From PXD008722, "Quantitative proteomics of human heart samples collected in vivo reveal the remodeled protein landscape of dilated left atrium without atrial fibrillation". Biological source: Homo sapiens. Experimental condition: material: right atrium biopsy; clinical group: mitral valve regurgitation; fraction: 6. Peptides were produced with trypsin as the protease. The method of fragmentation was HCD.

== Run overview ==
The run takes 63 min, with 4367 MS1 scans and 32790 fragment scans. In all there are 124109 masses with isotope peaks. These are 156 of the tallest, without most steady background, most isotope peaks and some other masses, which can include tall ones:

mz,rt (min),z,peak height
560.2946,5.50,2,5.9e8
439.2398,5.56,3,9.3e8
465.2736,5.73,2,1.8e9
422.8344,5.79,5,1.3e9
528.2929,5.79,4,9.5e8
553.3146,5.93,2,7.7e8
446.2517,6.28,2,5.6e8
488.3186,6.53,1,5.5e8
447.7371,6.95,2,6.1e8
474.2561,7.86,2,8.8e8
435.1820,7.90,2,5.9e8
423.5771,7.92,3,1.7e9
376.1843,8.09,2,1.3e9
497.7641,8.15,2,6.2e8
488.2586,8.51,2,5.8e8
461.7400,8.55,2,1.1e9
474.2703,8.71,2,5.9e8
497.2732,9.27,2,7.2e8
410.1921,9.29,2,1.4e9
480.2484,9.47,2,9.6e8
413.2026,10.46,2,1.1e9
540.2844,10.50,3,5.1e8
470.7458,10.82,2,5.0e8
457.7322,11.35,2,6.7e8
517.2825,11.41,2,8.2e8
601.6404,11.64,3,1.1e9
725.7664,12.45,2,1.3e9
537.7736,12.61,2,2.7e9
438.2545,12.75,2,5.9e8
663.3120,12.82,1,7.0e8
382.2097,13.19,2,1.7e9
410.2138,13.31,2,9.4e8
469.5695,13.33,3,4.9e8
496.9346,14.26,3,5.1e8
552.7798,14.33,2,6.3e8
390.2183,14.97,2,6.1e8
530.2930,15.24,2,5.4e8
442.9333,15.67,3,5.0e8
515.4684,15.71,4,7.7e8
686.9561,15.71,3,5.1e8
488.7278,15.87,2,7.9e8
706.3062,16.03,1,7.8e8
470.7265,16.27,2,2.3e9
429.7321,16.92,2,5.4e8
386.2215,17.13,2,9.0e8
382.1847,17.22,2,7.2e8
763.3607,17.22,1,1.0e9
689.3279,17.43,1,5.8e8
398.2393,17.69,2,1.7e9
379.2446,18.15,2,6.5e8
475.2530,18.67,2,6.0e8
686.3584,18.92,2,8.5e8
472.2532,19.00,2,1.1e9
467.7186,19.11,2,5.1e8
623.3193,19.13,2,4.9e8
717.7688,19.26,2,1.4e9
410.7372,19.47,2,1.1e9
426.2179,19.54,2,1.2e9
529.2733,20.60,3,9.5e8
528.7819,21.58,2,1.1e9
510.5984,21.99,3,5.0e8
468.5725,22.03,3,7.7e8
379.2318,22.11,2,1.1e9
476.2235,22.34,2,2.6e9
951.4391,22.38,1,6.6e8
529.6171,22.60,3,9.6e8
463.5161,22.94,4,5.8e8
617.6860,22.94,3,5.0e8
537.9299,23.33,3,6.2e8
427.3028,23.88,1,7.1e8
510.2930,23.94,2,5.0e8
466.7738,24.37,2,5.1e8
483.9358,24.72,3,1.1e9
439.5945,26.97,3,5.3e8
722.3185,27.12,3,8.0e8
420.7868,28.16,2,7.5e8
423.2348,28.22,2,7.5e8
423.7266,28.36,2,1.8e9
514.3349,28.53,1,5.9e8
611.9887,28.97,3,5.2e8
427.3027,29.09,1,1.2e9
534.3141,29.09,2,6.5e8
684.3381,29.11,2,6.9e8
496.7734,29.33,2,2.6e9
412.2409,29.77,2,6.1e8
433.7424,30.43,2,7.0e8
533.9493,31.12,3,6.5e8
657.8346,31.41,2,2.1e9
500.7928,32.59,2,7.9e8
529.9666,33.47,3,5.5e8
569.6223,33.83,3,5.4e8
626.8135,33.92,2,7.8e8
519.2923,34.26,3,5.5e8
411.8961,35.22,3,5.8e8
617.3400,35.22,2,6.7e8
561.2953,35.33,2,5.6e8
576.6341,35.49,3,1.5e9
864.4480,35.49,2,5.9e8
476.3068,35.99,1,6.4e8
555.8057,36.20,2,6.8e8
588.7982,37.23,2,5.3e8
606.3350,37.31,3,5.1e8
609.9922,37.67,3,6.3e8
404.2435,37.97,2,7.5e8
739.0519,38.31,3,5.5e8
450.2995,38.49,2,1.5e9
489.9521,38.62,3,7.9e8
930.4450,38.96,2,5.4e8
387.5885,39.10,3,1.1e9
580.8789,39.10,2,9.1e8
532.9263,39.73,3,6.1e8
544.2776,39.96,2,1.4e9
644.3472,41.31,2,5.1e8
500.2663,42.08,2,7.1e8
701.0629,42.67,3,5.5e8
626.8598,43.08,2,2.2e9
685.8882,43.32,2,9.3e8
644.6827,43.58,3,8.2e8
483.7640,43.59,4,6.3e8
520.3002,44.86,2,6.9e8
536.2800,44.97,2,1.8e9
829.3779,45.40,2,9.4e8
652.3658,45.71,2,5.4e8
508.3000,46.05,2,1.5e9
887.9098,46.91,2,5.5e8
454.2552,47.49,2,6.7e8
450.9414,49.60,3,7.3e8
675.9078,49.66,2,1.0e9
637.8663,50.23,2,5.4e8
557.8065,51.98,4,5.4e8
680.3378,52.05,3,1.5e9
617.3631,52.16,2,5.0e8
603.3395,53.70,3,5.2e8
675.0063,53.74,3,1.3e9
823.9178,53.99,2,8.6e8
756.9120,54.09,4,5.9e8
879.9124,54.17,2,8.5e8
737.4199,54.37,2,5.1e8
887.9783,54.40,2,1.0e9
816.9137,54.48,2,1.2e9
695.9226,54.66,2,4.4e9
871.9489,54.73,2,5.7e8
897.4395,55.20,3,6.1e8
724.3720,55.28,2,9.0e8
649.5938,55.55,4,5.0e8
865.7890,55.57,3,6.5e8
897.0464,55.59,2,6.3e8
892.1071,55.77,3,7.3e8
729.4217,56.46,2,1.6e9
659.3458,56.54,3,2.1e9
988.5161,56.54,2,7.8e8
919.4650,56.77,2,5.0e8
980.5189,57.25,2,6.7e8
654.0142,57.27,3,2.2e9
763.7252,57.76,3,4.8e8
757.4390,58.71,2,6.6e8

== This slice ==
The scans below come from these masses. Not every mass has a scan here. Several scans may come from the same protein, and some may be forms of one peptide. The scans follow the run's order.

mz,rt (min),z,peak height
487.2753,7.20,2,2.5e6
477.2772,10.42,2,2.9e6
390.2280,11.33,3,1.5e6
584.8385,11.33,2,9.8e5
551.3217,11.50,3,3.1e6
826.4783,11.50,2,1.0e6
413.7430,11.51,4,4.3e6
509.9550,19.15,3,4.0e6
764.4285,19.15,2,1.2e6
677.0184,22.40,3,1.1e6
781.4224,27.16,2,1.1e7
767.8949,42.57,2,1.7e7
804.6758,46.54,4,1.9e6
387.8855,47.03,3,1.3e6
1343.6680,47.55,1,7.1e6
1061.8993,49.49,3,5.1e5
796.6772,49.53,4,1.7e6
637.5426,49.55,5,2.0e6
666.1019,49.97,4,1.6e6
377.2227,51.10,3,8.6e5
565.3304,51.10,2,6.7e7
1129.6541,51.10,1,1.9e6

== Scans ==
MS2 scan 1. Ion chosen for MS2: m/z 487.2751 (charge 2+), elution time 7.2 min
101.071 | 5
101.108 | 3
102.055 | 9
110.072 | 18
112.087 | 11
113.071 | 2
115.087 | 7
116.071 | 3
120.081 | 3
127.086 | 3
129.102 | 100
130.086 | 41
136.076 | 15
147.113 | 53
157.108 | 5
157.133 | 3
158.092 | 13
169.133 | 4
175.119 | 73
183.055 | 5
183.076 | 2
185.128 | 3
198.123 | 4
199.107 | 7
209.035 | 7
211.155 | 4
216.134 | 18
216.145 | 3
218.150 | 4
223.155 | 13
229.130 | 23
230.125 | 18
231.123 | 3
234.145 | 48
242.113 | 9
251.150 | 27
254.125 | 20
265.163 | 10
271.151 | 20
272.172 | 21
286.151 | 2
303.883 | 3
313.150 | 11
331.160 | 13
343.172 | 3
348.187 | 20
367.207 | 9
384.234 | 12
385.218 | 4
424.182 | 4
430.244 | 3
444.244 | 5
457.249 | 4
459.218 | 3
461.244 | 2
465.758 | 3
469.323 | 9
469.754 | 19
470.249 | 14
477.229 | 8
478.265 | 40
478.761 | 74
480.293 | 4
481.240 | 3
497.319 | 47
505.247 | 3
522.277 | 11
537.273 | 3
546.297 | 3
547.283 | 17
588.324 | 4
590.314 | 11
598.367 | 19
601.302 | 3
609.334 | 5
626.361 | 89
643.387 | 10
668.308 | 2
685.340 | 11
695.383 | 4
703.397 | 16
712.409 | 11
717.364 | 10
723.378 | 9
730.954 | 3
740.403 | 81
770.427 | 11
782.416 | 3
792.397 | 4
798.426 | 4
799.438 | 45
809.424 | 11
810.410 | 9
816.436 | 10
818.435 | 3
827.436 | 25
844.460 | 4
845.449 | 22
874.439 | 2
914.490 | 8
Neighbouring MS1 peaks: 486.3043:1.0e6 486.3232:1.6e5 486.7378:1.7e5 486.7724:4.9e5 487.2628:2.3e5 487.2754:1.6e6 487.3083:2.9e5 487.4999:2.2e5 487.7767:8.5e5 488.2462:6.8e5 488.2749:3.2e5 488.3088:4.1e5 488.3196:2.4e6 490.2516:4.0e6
Top hit: NRILENSK (99%)
Protein: Rho-associated protein kinase 1 (ROCK1, Q13464)
Fragment assignments:
imm(K) 101.11
imm(E) 102.06
imm(R-NH3) 112.09
y1-H2O 129.10
y1-NH3 130.09
y1 147.11
y2-H2O 216.13
y2 234.15
b2-NH3 254.13
b2 271.15
y3-NH3 331.16
y3 348.19
b3-NH3 367.21
b3 384.23
y4-H2O 459.22
a4 469.32
y4 477.23
precursor-H2O 2+ 478.27
precursor-NH3 2+ 478.76
b4-NH3 480.29
b4 497.32
y5 590.31
a5 598.37
b5-NH3 609.33
b5 626.36
y6 703.40
a6 712.41
b6-NH3 723.38
b6 740.40
a7 799.44
b7-H2O 809.42
b7-NH3 810.41
b7 827.44

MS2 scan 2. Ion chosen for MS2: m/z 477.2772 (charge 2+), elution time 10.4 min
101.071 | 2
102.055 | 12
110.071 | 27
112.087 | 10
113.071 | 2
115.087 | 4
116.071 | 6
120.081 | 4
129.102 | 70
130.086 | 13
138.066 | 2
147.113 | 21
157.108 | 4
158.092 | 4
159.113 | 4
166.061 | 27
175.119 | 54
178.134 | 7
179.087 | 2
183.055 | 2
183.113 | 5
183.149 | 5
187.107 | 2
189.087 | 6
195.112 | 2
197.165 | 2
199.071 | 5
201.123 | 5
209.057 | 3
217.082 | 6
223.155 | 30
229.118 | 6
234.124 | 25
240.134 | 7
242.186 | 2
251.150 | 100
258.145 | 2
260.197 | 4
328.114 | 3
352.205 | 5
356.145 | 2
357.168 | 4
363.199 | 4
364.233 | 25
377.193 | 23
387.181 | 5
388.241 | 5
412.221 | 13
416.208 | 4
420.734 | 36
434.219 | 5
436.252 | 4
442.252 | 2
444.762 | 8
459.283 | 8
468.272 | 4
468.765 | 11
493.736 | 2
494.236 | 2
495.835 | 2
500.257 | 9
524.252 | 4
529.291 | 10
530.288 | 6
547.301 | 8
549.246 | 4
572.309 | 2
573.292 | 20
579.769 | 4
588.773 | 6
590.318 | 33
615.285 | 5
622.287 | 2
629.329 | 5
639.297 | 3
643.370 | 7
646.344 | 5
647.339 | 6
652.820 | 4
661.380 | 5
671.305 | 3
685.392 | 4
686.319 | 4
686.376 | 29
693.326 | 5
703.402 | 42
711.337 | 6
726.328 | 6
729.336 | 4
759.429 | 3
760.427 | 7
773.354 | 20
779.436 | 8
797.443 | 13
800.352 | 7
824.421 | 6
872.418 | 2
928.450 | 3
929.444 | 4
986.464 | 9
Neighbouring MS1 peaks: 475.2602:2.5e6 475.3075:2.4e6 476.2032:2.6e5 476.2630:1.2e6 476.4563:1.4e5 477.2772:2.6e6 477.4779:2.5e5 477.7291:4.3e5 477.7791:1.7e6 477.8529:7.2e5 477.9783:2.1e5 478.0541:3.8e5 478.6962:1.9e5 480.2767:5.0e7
Top hit: LHIMAGRR (99%)
Protein: Hemopexin (HPX, P02790)
Fragment assignments:
imm(H) 110.07
imm(R-NH3) 112.09
y1-H2O 157.11
y1-NH3 158.09
y1 175.12
a2 223.16
b2 251.15
y6 2+ 352.21
b3 364.23
y3 388.24
y7-NH3 2+ 412.22
MAGR internal 416.21
y7 2+ 420.73
y4-NH3 442.25
y4 459.28
precursor-H2O 2+ 468.27
precursor-NH3 2+ 468.77
y5-NH3 573.29
y5 590.32
y6-NH3 686.38
y6 703.40
b7 779.44

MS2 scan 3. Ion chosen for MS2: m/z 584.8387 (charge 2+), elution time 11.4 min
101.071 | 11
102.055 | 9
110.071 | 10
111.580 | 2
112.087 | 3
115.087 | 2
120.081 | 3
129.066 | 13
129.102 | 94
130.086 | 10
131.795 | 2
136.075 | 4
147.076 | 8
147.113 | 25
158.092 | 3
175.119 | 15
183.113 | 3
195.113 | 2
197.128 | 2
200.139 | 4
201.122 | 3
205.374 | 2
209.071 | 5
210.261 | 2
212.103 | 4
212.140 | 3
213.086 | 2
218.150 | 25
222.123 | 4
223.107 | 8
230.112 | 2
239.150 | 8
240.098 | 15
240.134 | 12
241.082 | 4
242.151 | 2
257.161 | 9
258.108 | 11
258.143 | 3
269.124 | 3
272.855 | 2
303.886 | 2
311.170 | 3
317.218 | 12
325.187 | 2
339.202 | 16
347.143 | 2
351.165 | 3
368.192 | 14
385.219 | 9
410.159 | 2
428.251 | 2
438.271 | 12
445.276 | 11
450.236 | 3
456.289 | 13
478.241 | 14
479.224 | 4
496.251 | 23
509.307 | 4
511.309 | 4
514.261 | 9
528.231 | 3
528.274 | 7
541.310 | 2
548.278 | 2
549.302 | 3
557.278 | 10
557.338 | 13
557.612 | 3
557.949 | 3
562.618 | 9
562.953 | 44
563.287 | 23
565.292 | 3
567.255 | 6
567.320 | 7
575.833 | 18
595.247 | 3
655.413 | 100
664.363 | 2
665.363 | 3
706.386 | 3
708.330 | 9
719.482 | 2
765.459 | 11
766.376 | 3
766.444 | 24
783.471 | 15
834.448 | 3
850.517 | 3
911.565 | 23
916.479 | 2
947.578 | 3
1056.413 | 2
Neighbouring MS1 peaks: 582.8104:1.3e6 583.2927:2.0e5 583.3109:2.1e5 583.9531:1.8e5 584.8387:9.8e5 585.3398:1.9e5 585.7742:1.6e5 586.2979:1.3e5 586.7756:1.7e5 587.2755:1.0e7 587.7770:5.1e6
Top hit: EQKQPLQVAK (99%)
Protein: Synaptopodin-2 (SYNPO2, Q9UMS6)
Fragment assignments:
imm(Q) 101.07
a1 102.06
y1-H2O 129.10
y1-NH3 130.09
y1 147.11
y2-H2O 200.14
y2-NH3 201.12
y2 218.15
a2 230.11
b2-H2O 240.10
b2-NH3 241.08
LQ internal 242.15
QK internal 257.16
b2 258.11
y3 317.22
QPL internal 339.20
b3-H2O 368.19
QKQ internal 385.22
y4-NH3 428.25
PLQV internal 438.27
y4 445.28
y8 2+ 456.29
b4-H2O 496.25
PLQVA internal 509.31
b4 514.26
precursor-H2O 2+ 575.83
y6 655.41
b6-H2O 706.39
y7-NH3 766.44
y7 783.47
b7-H2O 834.45
y8 911.57

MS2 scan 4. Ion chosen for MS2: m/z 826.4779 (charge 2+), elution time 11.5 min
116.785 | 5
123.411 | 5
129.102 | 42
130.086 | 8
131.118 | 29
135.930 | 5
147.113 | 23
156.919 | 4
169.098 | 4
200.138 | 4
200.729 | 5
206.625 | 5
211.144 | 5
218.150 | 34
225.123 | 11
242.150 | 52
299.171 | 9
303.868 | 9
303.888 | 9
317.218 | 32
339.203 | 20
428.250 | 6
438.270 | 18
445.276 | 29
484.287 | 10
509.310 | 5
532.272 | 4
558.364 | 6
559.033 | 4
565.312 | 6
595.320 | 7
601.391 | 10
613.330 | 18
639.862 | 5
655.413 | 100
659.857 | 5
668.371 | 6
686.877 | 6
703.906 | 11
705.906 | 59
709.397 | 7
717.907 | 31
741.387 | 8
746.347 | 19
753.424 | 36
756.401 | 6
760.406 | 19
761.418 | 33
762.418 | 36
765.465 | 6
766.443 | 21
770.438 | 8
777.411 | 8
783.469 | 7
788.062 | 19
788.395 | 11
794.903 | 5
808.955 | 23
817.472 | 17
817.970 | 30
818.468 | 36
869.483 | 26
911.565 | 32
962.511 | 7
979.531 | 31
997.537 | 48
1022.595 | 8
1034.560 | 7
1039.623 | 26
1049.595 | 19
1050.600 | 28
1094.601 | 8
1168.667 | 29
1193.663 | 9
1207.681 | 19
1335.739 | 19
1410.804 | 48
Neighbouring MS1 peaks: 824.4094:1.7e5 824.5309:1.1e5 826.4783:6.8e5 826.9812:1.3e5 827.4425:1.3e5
Relative to scan 3, the neutral mass is about 483.28 Da heavier. The peaks in common include that scan's y1, y2, y3, y4, y6, y7 and y8. Moved by the same mass: scan 3's b2 to 741.39 (b7 here), b4 to 997.54 (b9 here).
Top hit: LQGGKEQKQPLQVAK (99%)
Protein: Synaptopodin-2 (SYNPO2, Q9UMS6)
Fragment assignments:
y1-H2O 129.10
y1-NH3 130.09
y1 147.11
y2-H2O 200.14
PL internal 211.14
y2 218.15
b2-NH3 225.12
b2 242.15
b3 299.17
y3 317.22
QPL internal 339.20
y4-NH3 428.25
PLQV internal 438.27
y4 445.28
b5 484.29
PLQVA internal 509.31
y5 558.36
b6-H2O 595.32
b6 613.33
y6 655.41
b12-NH3 2+ 659.86
b12 2+ 668.37
y13 2+ 705.91
b13-NH3 2+ 709.40
b13 2+ 717.91
b7 741.39
b14 2+ 753.42
y14-NH3 2+ 761.42
y7-NH3 766.44
y7 783.47
precursor-H2O 2+ 817.47
precursor-NH3 2+ 817.97
precursor-NH3 2+ iso1 818.47
b8 869.48
y8 911.57
b9-H2O 979.53
b9 997.54
y9-NH3 1022.60
y9 1039.62
b10 1094.60
y10 1168.67
b11 1207.68
b12 1335.74
y13 1410.80

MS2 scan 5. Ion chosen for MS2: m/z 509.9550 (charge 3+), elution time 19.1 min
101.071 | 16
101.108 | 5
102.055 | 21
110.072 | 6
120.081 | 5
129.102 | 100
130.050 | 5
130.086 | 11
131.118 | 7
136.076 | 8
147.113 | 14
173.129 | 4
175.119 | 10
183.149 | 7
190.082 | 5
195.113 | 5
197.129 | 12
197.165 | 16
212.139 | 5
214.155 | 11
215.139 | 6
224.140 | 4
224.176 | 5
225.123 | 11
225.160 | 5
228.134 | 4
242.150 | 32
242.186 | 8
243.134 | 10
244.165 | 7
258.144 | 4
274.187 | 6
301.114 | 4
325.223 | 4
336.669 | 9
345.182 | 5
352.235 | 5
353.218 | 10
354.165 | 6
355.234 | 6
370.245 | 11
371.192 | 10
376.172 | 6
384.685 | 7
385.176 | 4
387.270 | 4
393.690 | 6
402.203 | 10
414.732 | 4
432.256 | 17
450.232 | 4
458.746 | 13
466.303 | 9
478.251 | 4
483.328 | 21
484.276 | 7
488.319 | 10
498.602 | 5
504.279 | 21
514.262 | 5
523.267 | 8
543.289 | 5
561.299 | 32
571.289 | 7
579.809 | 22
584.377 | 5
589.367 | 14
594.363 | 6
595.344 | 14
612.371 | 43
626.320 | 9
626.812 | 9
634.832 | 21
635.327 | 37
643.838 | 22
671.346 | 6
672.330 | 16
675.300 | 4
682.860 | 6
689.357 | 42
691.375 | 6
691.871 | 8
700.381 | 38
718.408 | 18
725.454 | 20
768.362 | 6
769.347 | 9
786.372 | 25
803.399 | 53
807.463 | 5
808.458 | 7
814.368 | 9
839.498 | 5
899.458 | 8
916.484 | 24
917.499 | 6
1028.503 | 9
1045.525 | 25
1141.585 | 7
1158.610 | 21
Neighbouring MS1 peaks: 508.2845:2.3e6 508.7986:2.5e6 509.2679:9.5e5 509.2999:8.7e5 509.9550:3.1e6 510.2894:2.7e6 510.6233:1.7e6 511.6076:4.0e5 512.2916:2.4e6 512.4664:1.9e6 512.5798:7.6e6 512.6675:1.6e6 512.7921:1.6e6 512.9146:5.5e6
Top hit: KLQLELNQEREK (99%)
Protein: Rho-associated protein kinase 1 (ROCK1, Q13464)
Fragment assignments:
imm(Q) 101.07
a1 101.11
imm(E) 102.06
y1-H2O 129.10
y1-NH3 130.09
y1 147.11
LQ-CO internal 214.16
LE-CO internal 215.14
b2-H2O 224.18
LE-H2O internal 225.12
b2-NH3 225.16
LN internal 228.13
LQ internal 242.15
b2 242.19
LE internal 243.13
y2-H2O 258.14
y5-NH3 2+ 336.67
y5 2+ 345.18
b3-H2O 352.24
b3-NH3 353.22
LQL internal 355.23
b3 370.25
QLE internal 371.19
y6-NH3 2+ 393.69
y6 2+ 402.20
y3 432.26
y7-NH3 2+ 450.23
y7 2+ 458.75
b4-NH3 466.30
b4 483.33
b8 2+ 484.28
precursor-NH3 3+ 504.28
y8-H2O 2+ 514.26
y8 2+ 523.27
y4-H2O 543.29
y4 561.30
y9-NH3 2+ 571.29
y9 2+ 579.81
a5 584.38
b5-H2O 594.36
b5-NH3 595.34
b5 612.37
y10-H2O 2+ 634.83
y10-NH3 2+ 635.33
y10 2+ 643.84
y5-H2O 671.35
y5-NH3 672.33
b11-NH3 2+ 682.86
y5 689.36
b11 2+ 691.38
y11-NH3 2+ 691.87
y11 2+ 700.38
b6 725.45
y6-NH3 786.37
y6 803.40
b7 839.50
y7-NH3 899.46
y7 916.48
y8-NH3 1028.50
y8 1045.53
y9-NH3 1141.59
y9 1158.61

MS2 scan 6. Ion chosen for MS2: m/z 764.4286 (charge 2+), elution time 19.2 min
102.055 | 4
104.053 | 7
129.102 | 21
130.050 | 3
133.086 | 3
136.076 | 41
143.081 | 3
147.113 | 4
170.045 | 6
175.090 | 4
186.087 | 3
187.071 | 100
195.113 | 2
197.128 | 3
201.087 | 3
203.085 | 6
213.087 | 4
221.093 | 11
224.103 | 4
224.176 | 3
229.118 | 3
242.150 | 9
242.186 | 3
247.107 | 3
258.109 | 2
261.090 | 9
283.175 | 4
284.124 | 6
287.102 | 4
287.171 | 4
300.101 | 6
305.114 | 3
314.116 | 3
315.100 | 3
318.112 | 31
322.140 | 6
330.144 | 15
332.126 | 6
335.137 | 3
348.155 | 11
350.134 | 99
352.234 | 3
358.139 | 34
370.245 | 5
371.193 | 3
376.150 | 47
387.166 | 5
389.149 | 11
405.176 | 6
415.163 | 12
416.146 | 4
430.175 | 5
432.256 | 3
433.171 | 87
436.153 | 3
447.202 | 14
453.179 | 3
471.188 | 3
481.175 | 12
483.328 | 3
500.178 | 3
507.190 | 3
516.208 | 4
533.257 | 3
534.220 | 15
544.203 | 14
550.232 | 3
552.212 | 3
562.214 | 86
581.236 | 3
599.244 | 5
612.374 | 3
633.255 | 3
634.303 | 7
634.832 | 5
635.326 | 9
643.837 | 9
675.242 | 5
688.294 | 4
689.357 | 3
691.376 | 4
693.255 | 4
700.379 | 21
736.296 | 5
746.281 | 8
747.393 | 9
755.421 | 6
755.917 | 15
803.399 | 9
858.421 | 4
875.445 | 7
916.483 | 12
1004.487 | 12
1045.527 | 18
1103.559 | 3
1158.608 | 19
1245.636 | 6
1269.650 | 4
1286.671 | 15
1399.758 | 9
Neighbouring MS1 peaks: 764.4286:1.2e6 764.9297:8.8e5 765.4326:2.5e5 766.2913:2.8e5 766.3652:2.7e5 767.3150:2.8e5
The same neutral mass as scan 5, at another charge and at about the same time. The peaks in common include scan 5's y3, y5, y6, y7, y8, y9, y10 2+ and y11 2+.
Top hit: KLQLELNQEREK (99%)
Protein: Rho-associated protein kinase 1 (ROCK1, Q13464)
Fragment assignments:
imm(E) 102.06
y1-H2O 129.10
y1 147.11
b2-H2O 224.18
b2 242.19
b3-H2O 352.23
b3 370.25
y3 432.26
b4 483.33
b5 612.37
y10-H2O 2+ 634.83
y10-NH3 2+ 635.33
y10 2+ 643.84
y5 689.36
b11 2+ 691.38
y11 2+ 700.38
precursor-H2O 2+ 755.42
precursor-NH3 2+ 755.92
y6 803.40
y7 916.48
y8 1045.53
y9 1158.61
y10-NH3 1269.65
y10 1286.67
y11 1399.76

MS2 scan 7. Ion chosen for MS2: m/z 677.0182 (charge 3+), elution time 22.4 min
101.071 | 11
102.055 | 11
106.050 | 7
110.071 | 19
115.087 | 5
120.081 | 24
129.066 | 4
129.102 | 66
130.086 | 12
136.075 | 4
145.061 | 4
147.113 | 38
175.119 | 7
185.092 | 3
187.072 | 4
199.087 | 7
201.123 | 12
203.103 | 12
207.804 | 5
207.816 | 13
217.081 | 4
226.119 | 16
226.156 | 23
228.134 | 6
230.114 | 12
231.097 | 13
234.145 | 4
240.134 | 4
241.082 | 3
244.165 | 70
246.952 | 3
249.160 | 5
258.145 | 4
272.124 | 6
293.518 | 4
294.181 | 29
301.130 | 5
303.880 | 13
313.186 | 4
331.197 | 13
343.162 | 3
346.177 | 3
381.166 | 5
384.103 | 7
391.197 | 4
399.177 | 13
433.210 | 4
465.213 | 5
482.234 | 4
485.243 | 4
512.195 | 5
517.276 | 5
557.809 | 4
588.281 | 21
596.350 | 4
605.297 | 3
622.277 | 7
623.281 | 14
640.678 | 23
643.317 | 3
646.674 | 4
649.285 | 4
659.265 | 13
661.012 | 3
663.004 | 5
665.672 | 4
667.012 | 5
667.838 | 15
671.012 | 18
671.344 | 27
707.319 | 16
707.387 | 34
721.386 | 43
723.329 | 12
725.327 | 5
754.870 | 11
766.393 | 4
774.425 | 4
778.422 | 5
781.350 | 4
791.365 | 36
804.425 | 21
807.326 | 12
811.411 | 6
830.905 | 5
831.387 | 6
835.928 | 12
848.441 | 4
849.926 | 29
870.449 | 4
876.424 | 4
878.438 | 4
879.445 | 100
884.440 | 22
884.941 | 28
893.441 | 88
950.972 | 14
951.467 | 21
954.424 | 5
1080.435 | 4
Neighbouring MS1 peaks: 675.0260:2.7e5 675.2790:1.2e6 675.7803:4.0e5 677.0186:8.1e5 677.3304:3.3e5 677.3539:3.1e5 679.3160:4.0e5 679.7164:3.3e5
Top hit: GSVFLRNPSRNNVPC[Carbamidomethyl]SPK (90%)
Protein: Complement C4-B (C4B, P0C0L5) (or a close relative)
Fragment assignments:
imm(F) 120.08
y1-H2O 129.10
y1-NH3 130.09
b2 145.06
y1 147.11
b3-H2O 226.12
y2-H2O 226.16
y2 244.17
y3-H2O 313.19
y3 331.20
b4 391.20
b10 2+ 557.81
y5 588.28
precursor-H2O 3+ 671.01
precursor-NH3 3+ 671.34
b13 2+ 721.39
y13-NH3 2+ 754.87
b7 774.43
y14-NH3 2+ 811.41
b15 2+ 849.93
b16-H2O 2+ 884.44
b16-H2O 2+ iso1 884.94
b16 2+ 893.44

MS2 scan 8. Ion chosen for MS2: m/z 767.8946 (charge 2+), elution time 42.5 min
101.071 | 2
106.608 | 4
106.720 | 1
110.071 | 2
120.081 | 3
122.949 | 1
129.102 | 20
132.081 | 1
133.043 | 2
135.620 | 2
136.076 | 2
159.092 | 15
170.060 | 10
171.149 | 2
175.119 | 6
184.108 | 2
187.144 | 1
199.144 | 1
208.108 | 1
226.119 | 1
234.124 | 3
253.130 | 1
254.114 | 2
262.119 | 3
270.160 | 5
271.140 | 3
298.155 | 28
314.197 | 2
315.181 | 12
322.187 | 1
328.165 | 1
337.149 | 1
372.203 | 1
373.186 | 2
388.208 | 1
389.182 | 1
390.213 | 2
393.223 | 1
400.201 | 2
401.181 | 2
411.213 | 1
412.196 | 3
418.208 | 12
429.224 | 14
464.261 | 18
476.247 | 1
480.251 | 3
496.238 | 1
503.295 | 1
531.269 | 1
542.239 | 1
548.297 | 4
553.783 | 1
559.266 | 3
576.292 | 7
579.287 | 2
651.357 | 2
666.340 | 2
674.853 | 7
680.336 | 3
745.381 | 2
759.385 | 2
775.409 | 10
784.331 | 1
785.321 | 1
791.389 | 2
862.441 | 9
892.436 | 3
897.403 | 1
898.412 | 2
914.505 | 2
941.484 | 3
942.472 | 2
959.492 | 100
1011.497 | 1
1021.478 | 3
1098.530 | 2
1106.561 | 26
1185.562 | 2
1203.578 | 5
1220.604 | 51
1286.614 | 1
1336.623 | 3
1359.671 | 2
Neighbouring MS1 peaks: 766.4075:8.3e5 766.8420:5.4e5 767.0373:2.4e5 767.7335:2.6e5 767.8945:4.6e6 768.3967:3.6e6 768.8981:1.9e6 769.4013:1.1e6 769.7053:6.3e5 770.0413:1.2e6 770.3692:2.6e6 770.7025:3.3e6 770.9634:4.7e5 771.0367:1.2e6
Top hit: WKNFPSPVDAAFR (99%)
Protein: Hemopexin (HPX, P02790)
Fragment assignments:
imm(F) 120.08
imm(W) 159.09
y1 175.12
NF-CO internal 234.12
NF internal 262.12
b2-NH3 298.16
b2 315.18
y2 322.19
y7 2+ 388.21
KNF internal 390.21
y3 393.22
b3-H2O 411.21
b3-NH3 412.20
b3 429.22
y4 464.26
y9 2+ 480.25
PSPVD internal 496.24
a4 548.30
y10 2+ 553.78
b4-NH3 559.27
b4 576.29
y5 579.29
y12-NH3 2+ 666.34
y12 2+ 674.85
precursor-NH3 2+ 759.39
y7 775.41
y8 862.44
y9-H2O 941.48
y9-NH3 942.47
y9 959.49
y10 1106.56
y11-NH3 1203.58
y11 1220.60

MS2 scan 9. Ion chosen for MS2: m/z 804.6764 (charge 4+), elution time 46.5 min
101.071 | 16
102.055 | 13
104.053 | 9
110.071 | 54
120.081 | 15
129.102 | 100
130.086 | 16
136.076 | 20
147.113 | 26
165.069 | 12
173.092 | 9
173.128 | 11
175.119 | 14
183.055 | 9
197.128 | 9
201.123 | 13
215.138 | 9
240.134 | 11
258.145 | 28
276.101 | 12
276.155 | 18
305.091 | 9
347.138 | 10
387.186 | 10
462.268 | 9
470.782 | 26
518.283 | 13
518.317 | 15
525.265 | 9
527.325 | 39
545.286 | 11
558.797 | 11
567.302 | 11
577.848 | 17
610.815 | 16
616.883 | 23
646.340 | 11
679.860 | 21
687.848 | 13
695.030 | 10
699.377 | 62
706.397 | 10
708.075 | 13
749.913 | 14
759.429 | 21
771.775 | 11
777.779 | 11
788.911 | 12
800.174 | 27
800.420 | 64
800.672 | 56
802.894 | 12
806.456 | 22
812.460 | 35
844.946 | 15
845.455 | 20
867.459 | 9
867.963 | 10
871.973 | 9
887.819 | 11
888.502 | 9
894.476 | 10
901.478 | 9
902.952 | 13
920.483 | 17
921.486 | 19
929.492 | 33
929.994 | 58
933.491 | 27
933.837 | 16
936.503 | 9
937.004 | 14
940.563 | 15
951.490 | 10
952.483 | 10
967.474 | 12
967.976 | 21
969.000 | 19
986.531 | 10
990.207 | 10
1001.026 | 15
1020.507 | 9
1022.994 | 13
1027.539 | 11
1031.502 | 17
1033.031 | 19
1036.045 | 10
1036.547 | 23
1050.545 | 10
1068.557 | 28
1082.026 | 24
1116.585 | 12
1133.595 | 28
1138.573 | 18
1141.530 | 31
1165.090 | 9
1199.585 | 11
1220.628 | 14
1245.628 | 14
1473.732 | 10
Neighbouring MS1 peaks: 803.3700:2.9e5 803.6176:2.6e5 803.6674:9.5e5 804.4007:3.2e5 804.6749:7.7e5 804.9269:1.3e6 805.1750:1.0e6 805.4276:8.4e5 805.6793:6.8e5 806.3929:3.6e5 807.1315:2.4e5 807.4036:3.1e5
Top hit: SC[Carbamidomethyl]GLHQLLRGPEVQLVAHSPW[Dioxidation]LKDSLSR (40%)
Protein: Complement C4-B (C4B, P0C0L5) (or a close relative), if the peptide is right
Fragment assignments:
imm(Q) 101.07
imm(E) 102.06
imm(H) 110.07
y1 175.12
b3 305.09
y4 462.27
y9-NH3 2+ 558.80
y9 2+ 567.30
y10 2+ 610.82
b19 3+ 695.03
precursor-H2O 4+ 800.17
precursor-NH3 4+ 800.42
precursor-NH3 4+ iso1 800.67
b15 2+ 844.95
b15 2+ iso1 845.46
y23 3+ 887.82
b16 2+ 894.48
b17-NH3 2+ 921.49
b17 2+ 929.99
y24 3+ 933.49
y26 3+ 990.21
b19-H2O 2+ 1033.03
y8 1036.55
y9-NH3 1116.59
y9 1133.60
b21 2+ 1199.59
y10 1220.63

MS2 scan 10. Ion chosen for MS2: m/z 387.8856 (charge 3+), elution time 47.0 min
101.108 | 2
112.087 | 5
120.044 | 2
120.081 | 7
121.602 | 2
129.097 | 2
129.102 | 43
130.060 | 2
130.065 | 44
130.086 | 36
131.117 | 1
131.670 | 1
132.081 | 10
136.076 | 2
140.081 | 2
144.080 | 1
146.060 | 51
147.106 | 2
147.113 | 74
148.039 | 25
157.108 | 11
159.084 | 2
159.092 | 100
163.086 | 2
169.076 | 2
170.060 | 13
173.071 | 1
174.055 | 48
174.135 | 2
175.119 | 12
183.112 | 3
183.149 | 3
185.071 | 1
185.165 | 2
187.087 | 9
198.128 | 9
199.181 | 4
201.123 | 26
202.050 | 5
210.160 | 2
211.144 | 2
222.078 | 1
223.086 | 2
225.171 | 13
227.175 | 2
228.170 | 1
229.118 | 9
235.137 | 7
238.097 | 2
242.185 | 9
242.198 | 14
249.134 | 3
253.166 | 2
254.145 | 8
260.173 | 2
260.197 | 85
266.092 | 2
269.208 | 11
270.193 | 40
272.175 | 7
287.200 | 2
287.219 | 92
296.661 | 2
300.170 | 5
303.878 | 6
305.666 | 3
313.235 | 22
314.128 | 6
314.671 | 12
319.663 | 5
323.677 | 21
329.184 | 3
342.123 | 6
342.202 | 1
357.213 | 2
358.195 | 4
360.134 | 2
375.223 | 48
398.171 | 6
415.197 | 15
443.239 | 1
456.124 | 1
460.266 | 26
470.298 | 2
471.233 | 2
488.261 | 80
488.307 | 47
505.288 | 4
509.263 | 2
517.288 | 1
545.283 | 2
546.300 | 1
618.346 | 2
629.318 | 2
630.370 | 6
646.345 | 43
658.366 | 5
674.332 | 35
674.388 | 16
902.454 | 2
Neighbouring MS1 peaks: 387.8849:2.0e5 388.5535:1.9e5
Top hit: RLW[Dioxidation]WLDLK (90%)
Protein: Hemopexin (HPX, P02790)
Fragment assignments:
imm(K) 101.11
imm(R-NH3) 112.09
y1-H2O 129.10
y1-NH3 130.09
y1 147.11
imm(W) 159.09
LD-CO internal 201.12
LD internal 229.12
y2-H2O 242.19
a2 242.20
b2-NH3 253.17
y2 260.20
b2 270.19
WL-CO internal 272.18
WL internal 300.17
y5-NH3 2+ 329.18
LDL internal 342.20
y3-H2O 357.21
y3-NH3 358.20
y3 375.22
WLD internal 415.20
a3 460.27
y4-H2O 470.30
b3-NH3 471.23
b3 488.26
y4 488.31
y5 674.39
b6 902.45

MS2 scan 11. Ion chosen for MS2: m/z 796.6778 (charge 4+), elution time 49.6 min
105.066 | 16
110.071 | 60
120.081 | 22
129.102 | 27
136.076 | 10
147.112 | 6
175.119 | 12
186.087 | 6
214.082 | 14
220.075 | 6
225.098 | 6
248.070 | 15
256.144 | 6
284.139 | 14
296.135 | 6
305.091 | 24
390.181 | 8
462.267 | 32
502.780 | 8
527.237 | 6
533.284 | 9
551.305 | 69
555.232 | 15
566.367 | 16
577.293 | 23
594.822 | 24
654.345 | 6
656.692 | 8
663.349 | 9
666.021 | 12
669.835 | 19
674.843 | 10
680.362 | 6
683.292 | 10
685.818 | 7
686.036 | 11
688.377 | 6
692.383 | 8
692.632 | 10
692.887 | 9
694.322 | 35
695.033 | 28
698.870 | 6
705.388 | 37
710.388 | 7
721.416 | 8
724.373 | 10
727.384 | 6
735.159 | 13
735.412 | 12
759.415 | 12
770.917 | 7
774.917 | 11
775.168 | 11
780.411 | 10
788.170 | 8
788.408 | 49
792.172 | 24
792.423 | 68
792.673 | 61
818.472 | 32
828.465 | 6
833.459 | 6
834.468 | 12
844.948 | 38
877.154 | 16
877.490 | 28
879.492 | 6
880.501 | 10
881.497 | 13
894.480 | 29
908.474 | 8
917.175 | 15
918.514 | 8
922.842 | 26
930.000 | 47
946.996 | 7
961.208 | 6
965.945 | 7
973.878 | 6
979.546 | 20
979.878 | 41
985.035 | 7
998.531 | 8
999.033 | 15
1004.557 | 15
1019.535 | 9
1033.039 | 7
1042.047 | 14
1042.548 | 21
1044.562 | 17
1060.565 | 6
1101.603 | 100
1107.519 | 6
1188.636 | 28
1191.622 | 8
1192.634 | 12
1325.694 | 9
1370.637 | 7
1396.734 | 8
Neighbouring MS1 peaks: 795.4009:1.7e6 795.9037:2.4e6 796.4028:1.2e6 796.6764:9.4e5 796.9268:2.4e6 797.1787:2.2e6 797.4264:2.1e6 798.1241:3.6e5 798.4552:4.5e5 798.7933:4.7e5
Top hit: SC[Carbamidomethyl]GLHQLLRGPEVQLVAHSPWLKDSLSR (99%)
Protein: Complement C4-B (C4B, P0C0L5) (or a close relative)
Fragment assignments:
imm(H) 110.07
y1 175.12
a2 220.08
HS internal 225.10
b2 248.07
PW-CO internal 256.14
PW internal 284.14
AHS internal 296.14
b3 305.09
b7-NH3 2+ 390.18
y4 462.27
y8 2+ 502.78
a5 527.24
b9 2+ 533.28
y9 2+ 551.31
b5 555.23
y5 577.29
y10 2+ 594.82
y11-H2O 2+ 654.35
y11 2+ 663.35
b18 3+ 666.02
b12 2+ 674.84
b6 683.29
b19 3+ 695.03
y12 2+ 698.87
y6 705.39
b13 2+ 724.37
b20 3+ 727.38
y27 4+ 774.92
y27 4+ iso1 775.17
b14 2+ 788.41
precursor-H2O 4+ 792.17
precursor-NH3 4+ 792.42
precursor-NH3 4+ iso1 792.67
y7 818.47
y22 3+ 834.47
b15 2+ 844.95
y23 3+ 877.15
y23 3+ iso1 877.49
b16 2+ 894.48
y16 2+ 918.51
y24 3+ 922.84
b17 2+ 930.00
y26 3+ 979.55
y26 3+ iso1 979.88
b18 2+ 998.53
b18 2+ iso1 999.03
y8 1004.56
b19-H2O 2+ 1033.04
b19 2+ 1042.05
b19 2+ iso1 1042.55
y9 1101.60
y10 1188.64
y11 1325.69
y12 1396.73

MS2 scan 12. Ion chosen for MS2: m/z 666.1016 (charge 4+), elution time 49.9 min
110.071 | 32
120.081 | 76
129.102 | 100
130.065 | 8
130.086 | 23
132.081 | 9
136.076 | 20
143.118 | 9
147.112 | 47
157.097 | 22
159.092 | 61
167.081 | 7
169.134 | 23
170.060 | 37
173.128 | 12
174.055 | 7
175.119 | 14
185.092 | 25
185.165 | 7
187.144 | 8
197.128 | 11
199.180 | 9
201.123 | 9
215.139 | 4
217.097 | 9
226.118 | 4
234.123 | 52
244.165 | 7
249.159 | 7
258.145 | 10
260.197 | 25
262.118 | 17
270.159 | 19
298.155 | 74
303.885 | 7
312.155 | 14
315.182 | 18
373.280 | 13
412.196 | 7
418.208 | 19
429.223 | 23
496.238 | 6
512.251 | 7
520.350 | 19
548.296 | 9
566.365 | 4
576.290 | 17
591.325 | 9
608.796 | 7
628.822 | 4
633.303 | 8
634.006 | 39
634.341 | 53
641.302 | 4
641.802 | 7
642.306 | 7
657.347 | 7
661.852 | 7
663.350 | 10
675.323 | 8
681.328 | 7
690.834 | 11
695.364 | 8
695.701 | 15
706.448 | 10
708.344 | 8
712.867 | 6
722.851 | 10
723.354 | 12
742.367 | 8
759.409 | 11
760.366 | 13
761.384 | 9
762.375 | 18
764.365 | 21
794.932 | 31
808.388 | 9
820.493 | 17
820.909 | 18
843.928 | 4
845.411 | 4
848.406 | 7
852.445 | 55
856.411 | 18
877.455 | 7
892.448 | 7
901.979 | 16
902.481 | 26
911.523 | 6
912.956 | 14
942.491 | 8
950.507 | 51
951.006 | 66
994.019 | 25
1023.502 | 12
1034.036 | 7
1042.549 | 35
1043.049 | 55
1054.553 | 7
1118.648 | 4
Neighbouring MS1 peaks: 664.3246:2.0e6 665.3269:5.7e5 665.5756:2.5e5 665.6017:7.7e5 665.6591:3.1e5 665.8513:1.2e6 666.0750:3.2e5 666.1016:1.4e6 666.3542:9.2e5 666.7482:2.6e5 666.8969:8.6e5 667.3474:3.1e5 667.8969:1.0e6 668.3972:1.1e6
Top hit: WKNFPSPVDAAFRQ[Deamidated]GHNSVFLIK selected as M+2 (75%) / WKNFPSPVDAAFRQGHN[Deamidated]SVFLIK selected as M+2 (15%)
Protein: Hemopexin (HPX, P02790)
Fragment assignments for the leading candidate:
imm(H) 110.07
imm(F) 120.08
y1-H2O 129.10
y1-NH3 130.09
y1 147.11
PS-CO internal 157.10
imm(W) 159.09
PS-H2O internal 167.08
PV-CO internal 169.13
PS internal 185.09
y3 2+ 187.14
PV internal 197.13
NF-CO internal 234.12
y2 260.20
NF internal 262.12
b2-NH3 298.16
PVD internal 312.16
b2 315.18
y3 373.28
b3-NH3 412.20
b3 429.22
PSPVD internal 496.24
y4 520.35
a4 548.30
b4 576.29
y17 3+ 634.01
y17 3+ iso1 634.34
y19 3+ 695.36
y19 3+ iso1 695.70
y6 706.45
b6-H2O 742.37
y13 2+ 759.41
y14 2+ 794.93
y7 820.49
y15-NH3 2+ 843.93
y15 2+ 852.45
y16 2+ 901.98
y16 2+ iso1 902.48
y17 2+ 950.51
y17 2+ iso1 951.01
y18 2+ 994.02
y19-NH3 2+ 1034.04
y19 2+ 1042.55
y19 2+ iso1 1043.05

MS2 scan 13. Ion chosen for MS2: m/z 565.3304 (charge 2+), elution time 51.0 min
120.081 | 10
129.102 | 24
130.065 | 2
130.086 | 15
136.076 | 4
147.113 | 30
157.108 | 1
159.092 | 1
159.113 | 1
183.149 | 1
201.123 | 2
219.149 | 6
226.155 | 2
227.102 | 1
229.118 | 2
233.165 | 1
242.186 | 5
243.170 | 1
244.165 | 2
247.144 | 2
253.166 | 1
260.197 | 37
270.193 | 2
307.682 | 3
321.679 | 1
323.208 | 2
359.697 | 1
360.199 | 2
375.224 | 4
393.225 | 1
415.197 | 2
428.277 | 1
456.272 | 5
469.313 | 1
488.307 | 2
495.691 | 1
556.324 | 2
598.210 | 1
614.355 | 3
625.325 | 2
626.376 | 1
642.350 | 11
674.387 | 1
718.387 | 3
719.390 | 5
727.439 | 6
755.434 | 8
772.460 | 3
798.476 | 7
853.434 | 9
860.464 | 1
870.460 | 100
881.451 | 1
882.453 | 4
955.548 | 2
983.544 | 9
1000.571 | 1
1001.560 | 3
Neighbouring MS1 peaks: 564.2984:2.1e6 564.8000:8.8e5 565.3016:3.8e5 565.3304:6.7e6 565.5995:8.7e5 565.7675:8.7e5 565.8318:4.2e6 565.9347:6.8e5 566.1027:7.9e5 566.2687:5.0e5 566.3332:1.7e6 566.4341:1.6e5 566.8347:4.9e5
Compared with scan 10, the neutral mass is about 31.99 Da lighter. The peaks in common include scan 10's b2, y1, y2, y3, y4 and y5. Moved by the same mass: that scan's b3 to 456.27, b6 to 870.46.
Top hit: RLWWLDLK (99%)
Protein: Hemopexin (HPX, P02790)
Fragment assignments:
y1-H2O 129.10
y1-NH3 130.09
y1 147.11
imm(W) 159.09
LD-CO internal 201.12
LD internal 229.12
y2-H2O 242.19
y2-NH3 243.17
b2-NH3 253.17
y2 260.20
b2 270.19
b4 2+ 321.68
y3 375.22
WLD internal 415.20
a3 428.28
b3 456.27
y4 488.31
precursor-H2O 2+ 556.32
a4 614.36
b4-NH3 625.33
b4 642.35
y5 674.39
a5 727.44
b5 755.43
b6-NH3 853.43
y6 860.46
b6 870.46
y7-H2O 955.55
b7 983.54

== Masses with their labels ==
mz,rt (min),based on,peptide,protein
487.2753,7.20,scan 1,NRILENSK,ROCK1
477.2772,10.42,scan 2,LHIMAGRR,HPX
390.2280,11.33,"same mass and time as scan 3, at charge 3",EQKQPLQVAK,SYNPO2
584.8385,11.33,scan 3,EQKQPLQVAK,SYNPO2
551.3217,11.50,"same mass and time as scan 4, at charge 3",LQGGKEQKQPLQVAK,SYNPO2
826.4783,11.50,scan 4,LQGGKEQKQPLQVAK,SYNPO2
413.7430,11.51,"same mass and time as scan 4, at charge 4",LQGGKEQKQPLQVAK,SYNPO2
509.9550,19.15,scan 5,KLQLELNQEREK,ROCK1
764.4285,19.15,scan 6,KLQLELNQEREK,ROCK1
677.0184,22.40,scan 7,GSVFLRNPSRNNVPC[Carbamidomethyl]SPK,C4B (or a close relative)
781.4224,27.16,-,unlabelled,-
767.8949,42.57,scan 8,WKNFPSPVDAAFR,HPX
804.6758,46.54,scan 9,SC[Carbamidomethyl]GLHQLLRGPEVQLVAHSPW[Dioxidation]LKDSLSR (only a guess),"C4B (or a close relative), if the peptide is right"
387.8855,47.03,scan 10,RLW[Dioxidation]WLDLK,HPX
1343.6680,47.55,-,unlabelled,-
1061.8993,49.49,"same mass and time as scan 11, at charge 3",SC[Carbamidomethyl]GLHQLLRGPEVQLVAHSPWLKDSLSR,C4B (or a close relative)
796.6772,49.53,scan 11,SC[Carbamidomethyl]GLHQLLRGPEVQLVAHSPWLKDSLSR,C4B (or a close relative)
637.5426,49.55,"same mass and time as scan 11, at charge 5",SC[Carbamidomethyl]GLHQLLRGPEVQLVAHSPWLKDSLSR,C4B (or a close relative)
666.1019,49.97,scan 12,WKNFPSPVDAAFRQ[Deamidated]GHNSVFLIK selected as M+2 (uncertain),HPX
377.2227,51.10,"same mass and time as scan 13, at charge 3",RLWWLDLK,HPX
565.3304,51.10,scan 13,RLWWLDLK,HPX
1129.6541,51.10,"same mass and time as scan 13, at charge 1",RLWWLDLK,HPX

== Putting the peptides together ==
- Scans 1, 5 and 6: 2 peptides of Rho-associated protein kinase 1 (ROCK1, Q13464). These scans cover residues 589-596 and 1036-1047 of its 1354 residues.
- Scans 2, 8, 10, 12 and 13: 4 peptides of Hemopexin (HPX, P02790). These scans cover residues 90-112 and 372-386 of its 462 residues.
- Scans 3 and 4: 2 peptides of Synaptopodin-2 (SYNPO2, Q9UMS6). These scans cover residues 21-35 of its 1093 residues.
- Scans 7 and 11: 2 peptides of Complement C4-B (C4B, P0C0L5). These scans cover residues 54-71 and 96-123 of its 1744 residues. Each could also come from a close relative. Scan 9 may belong here too.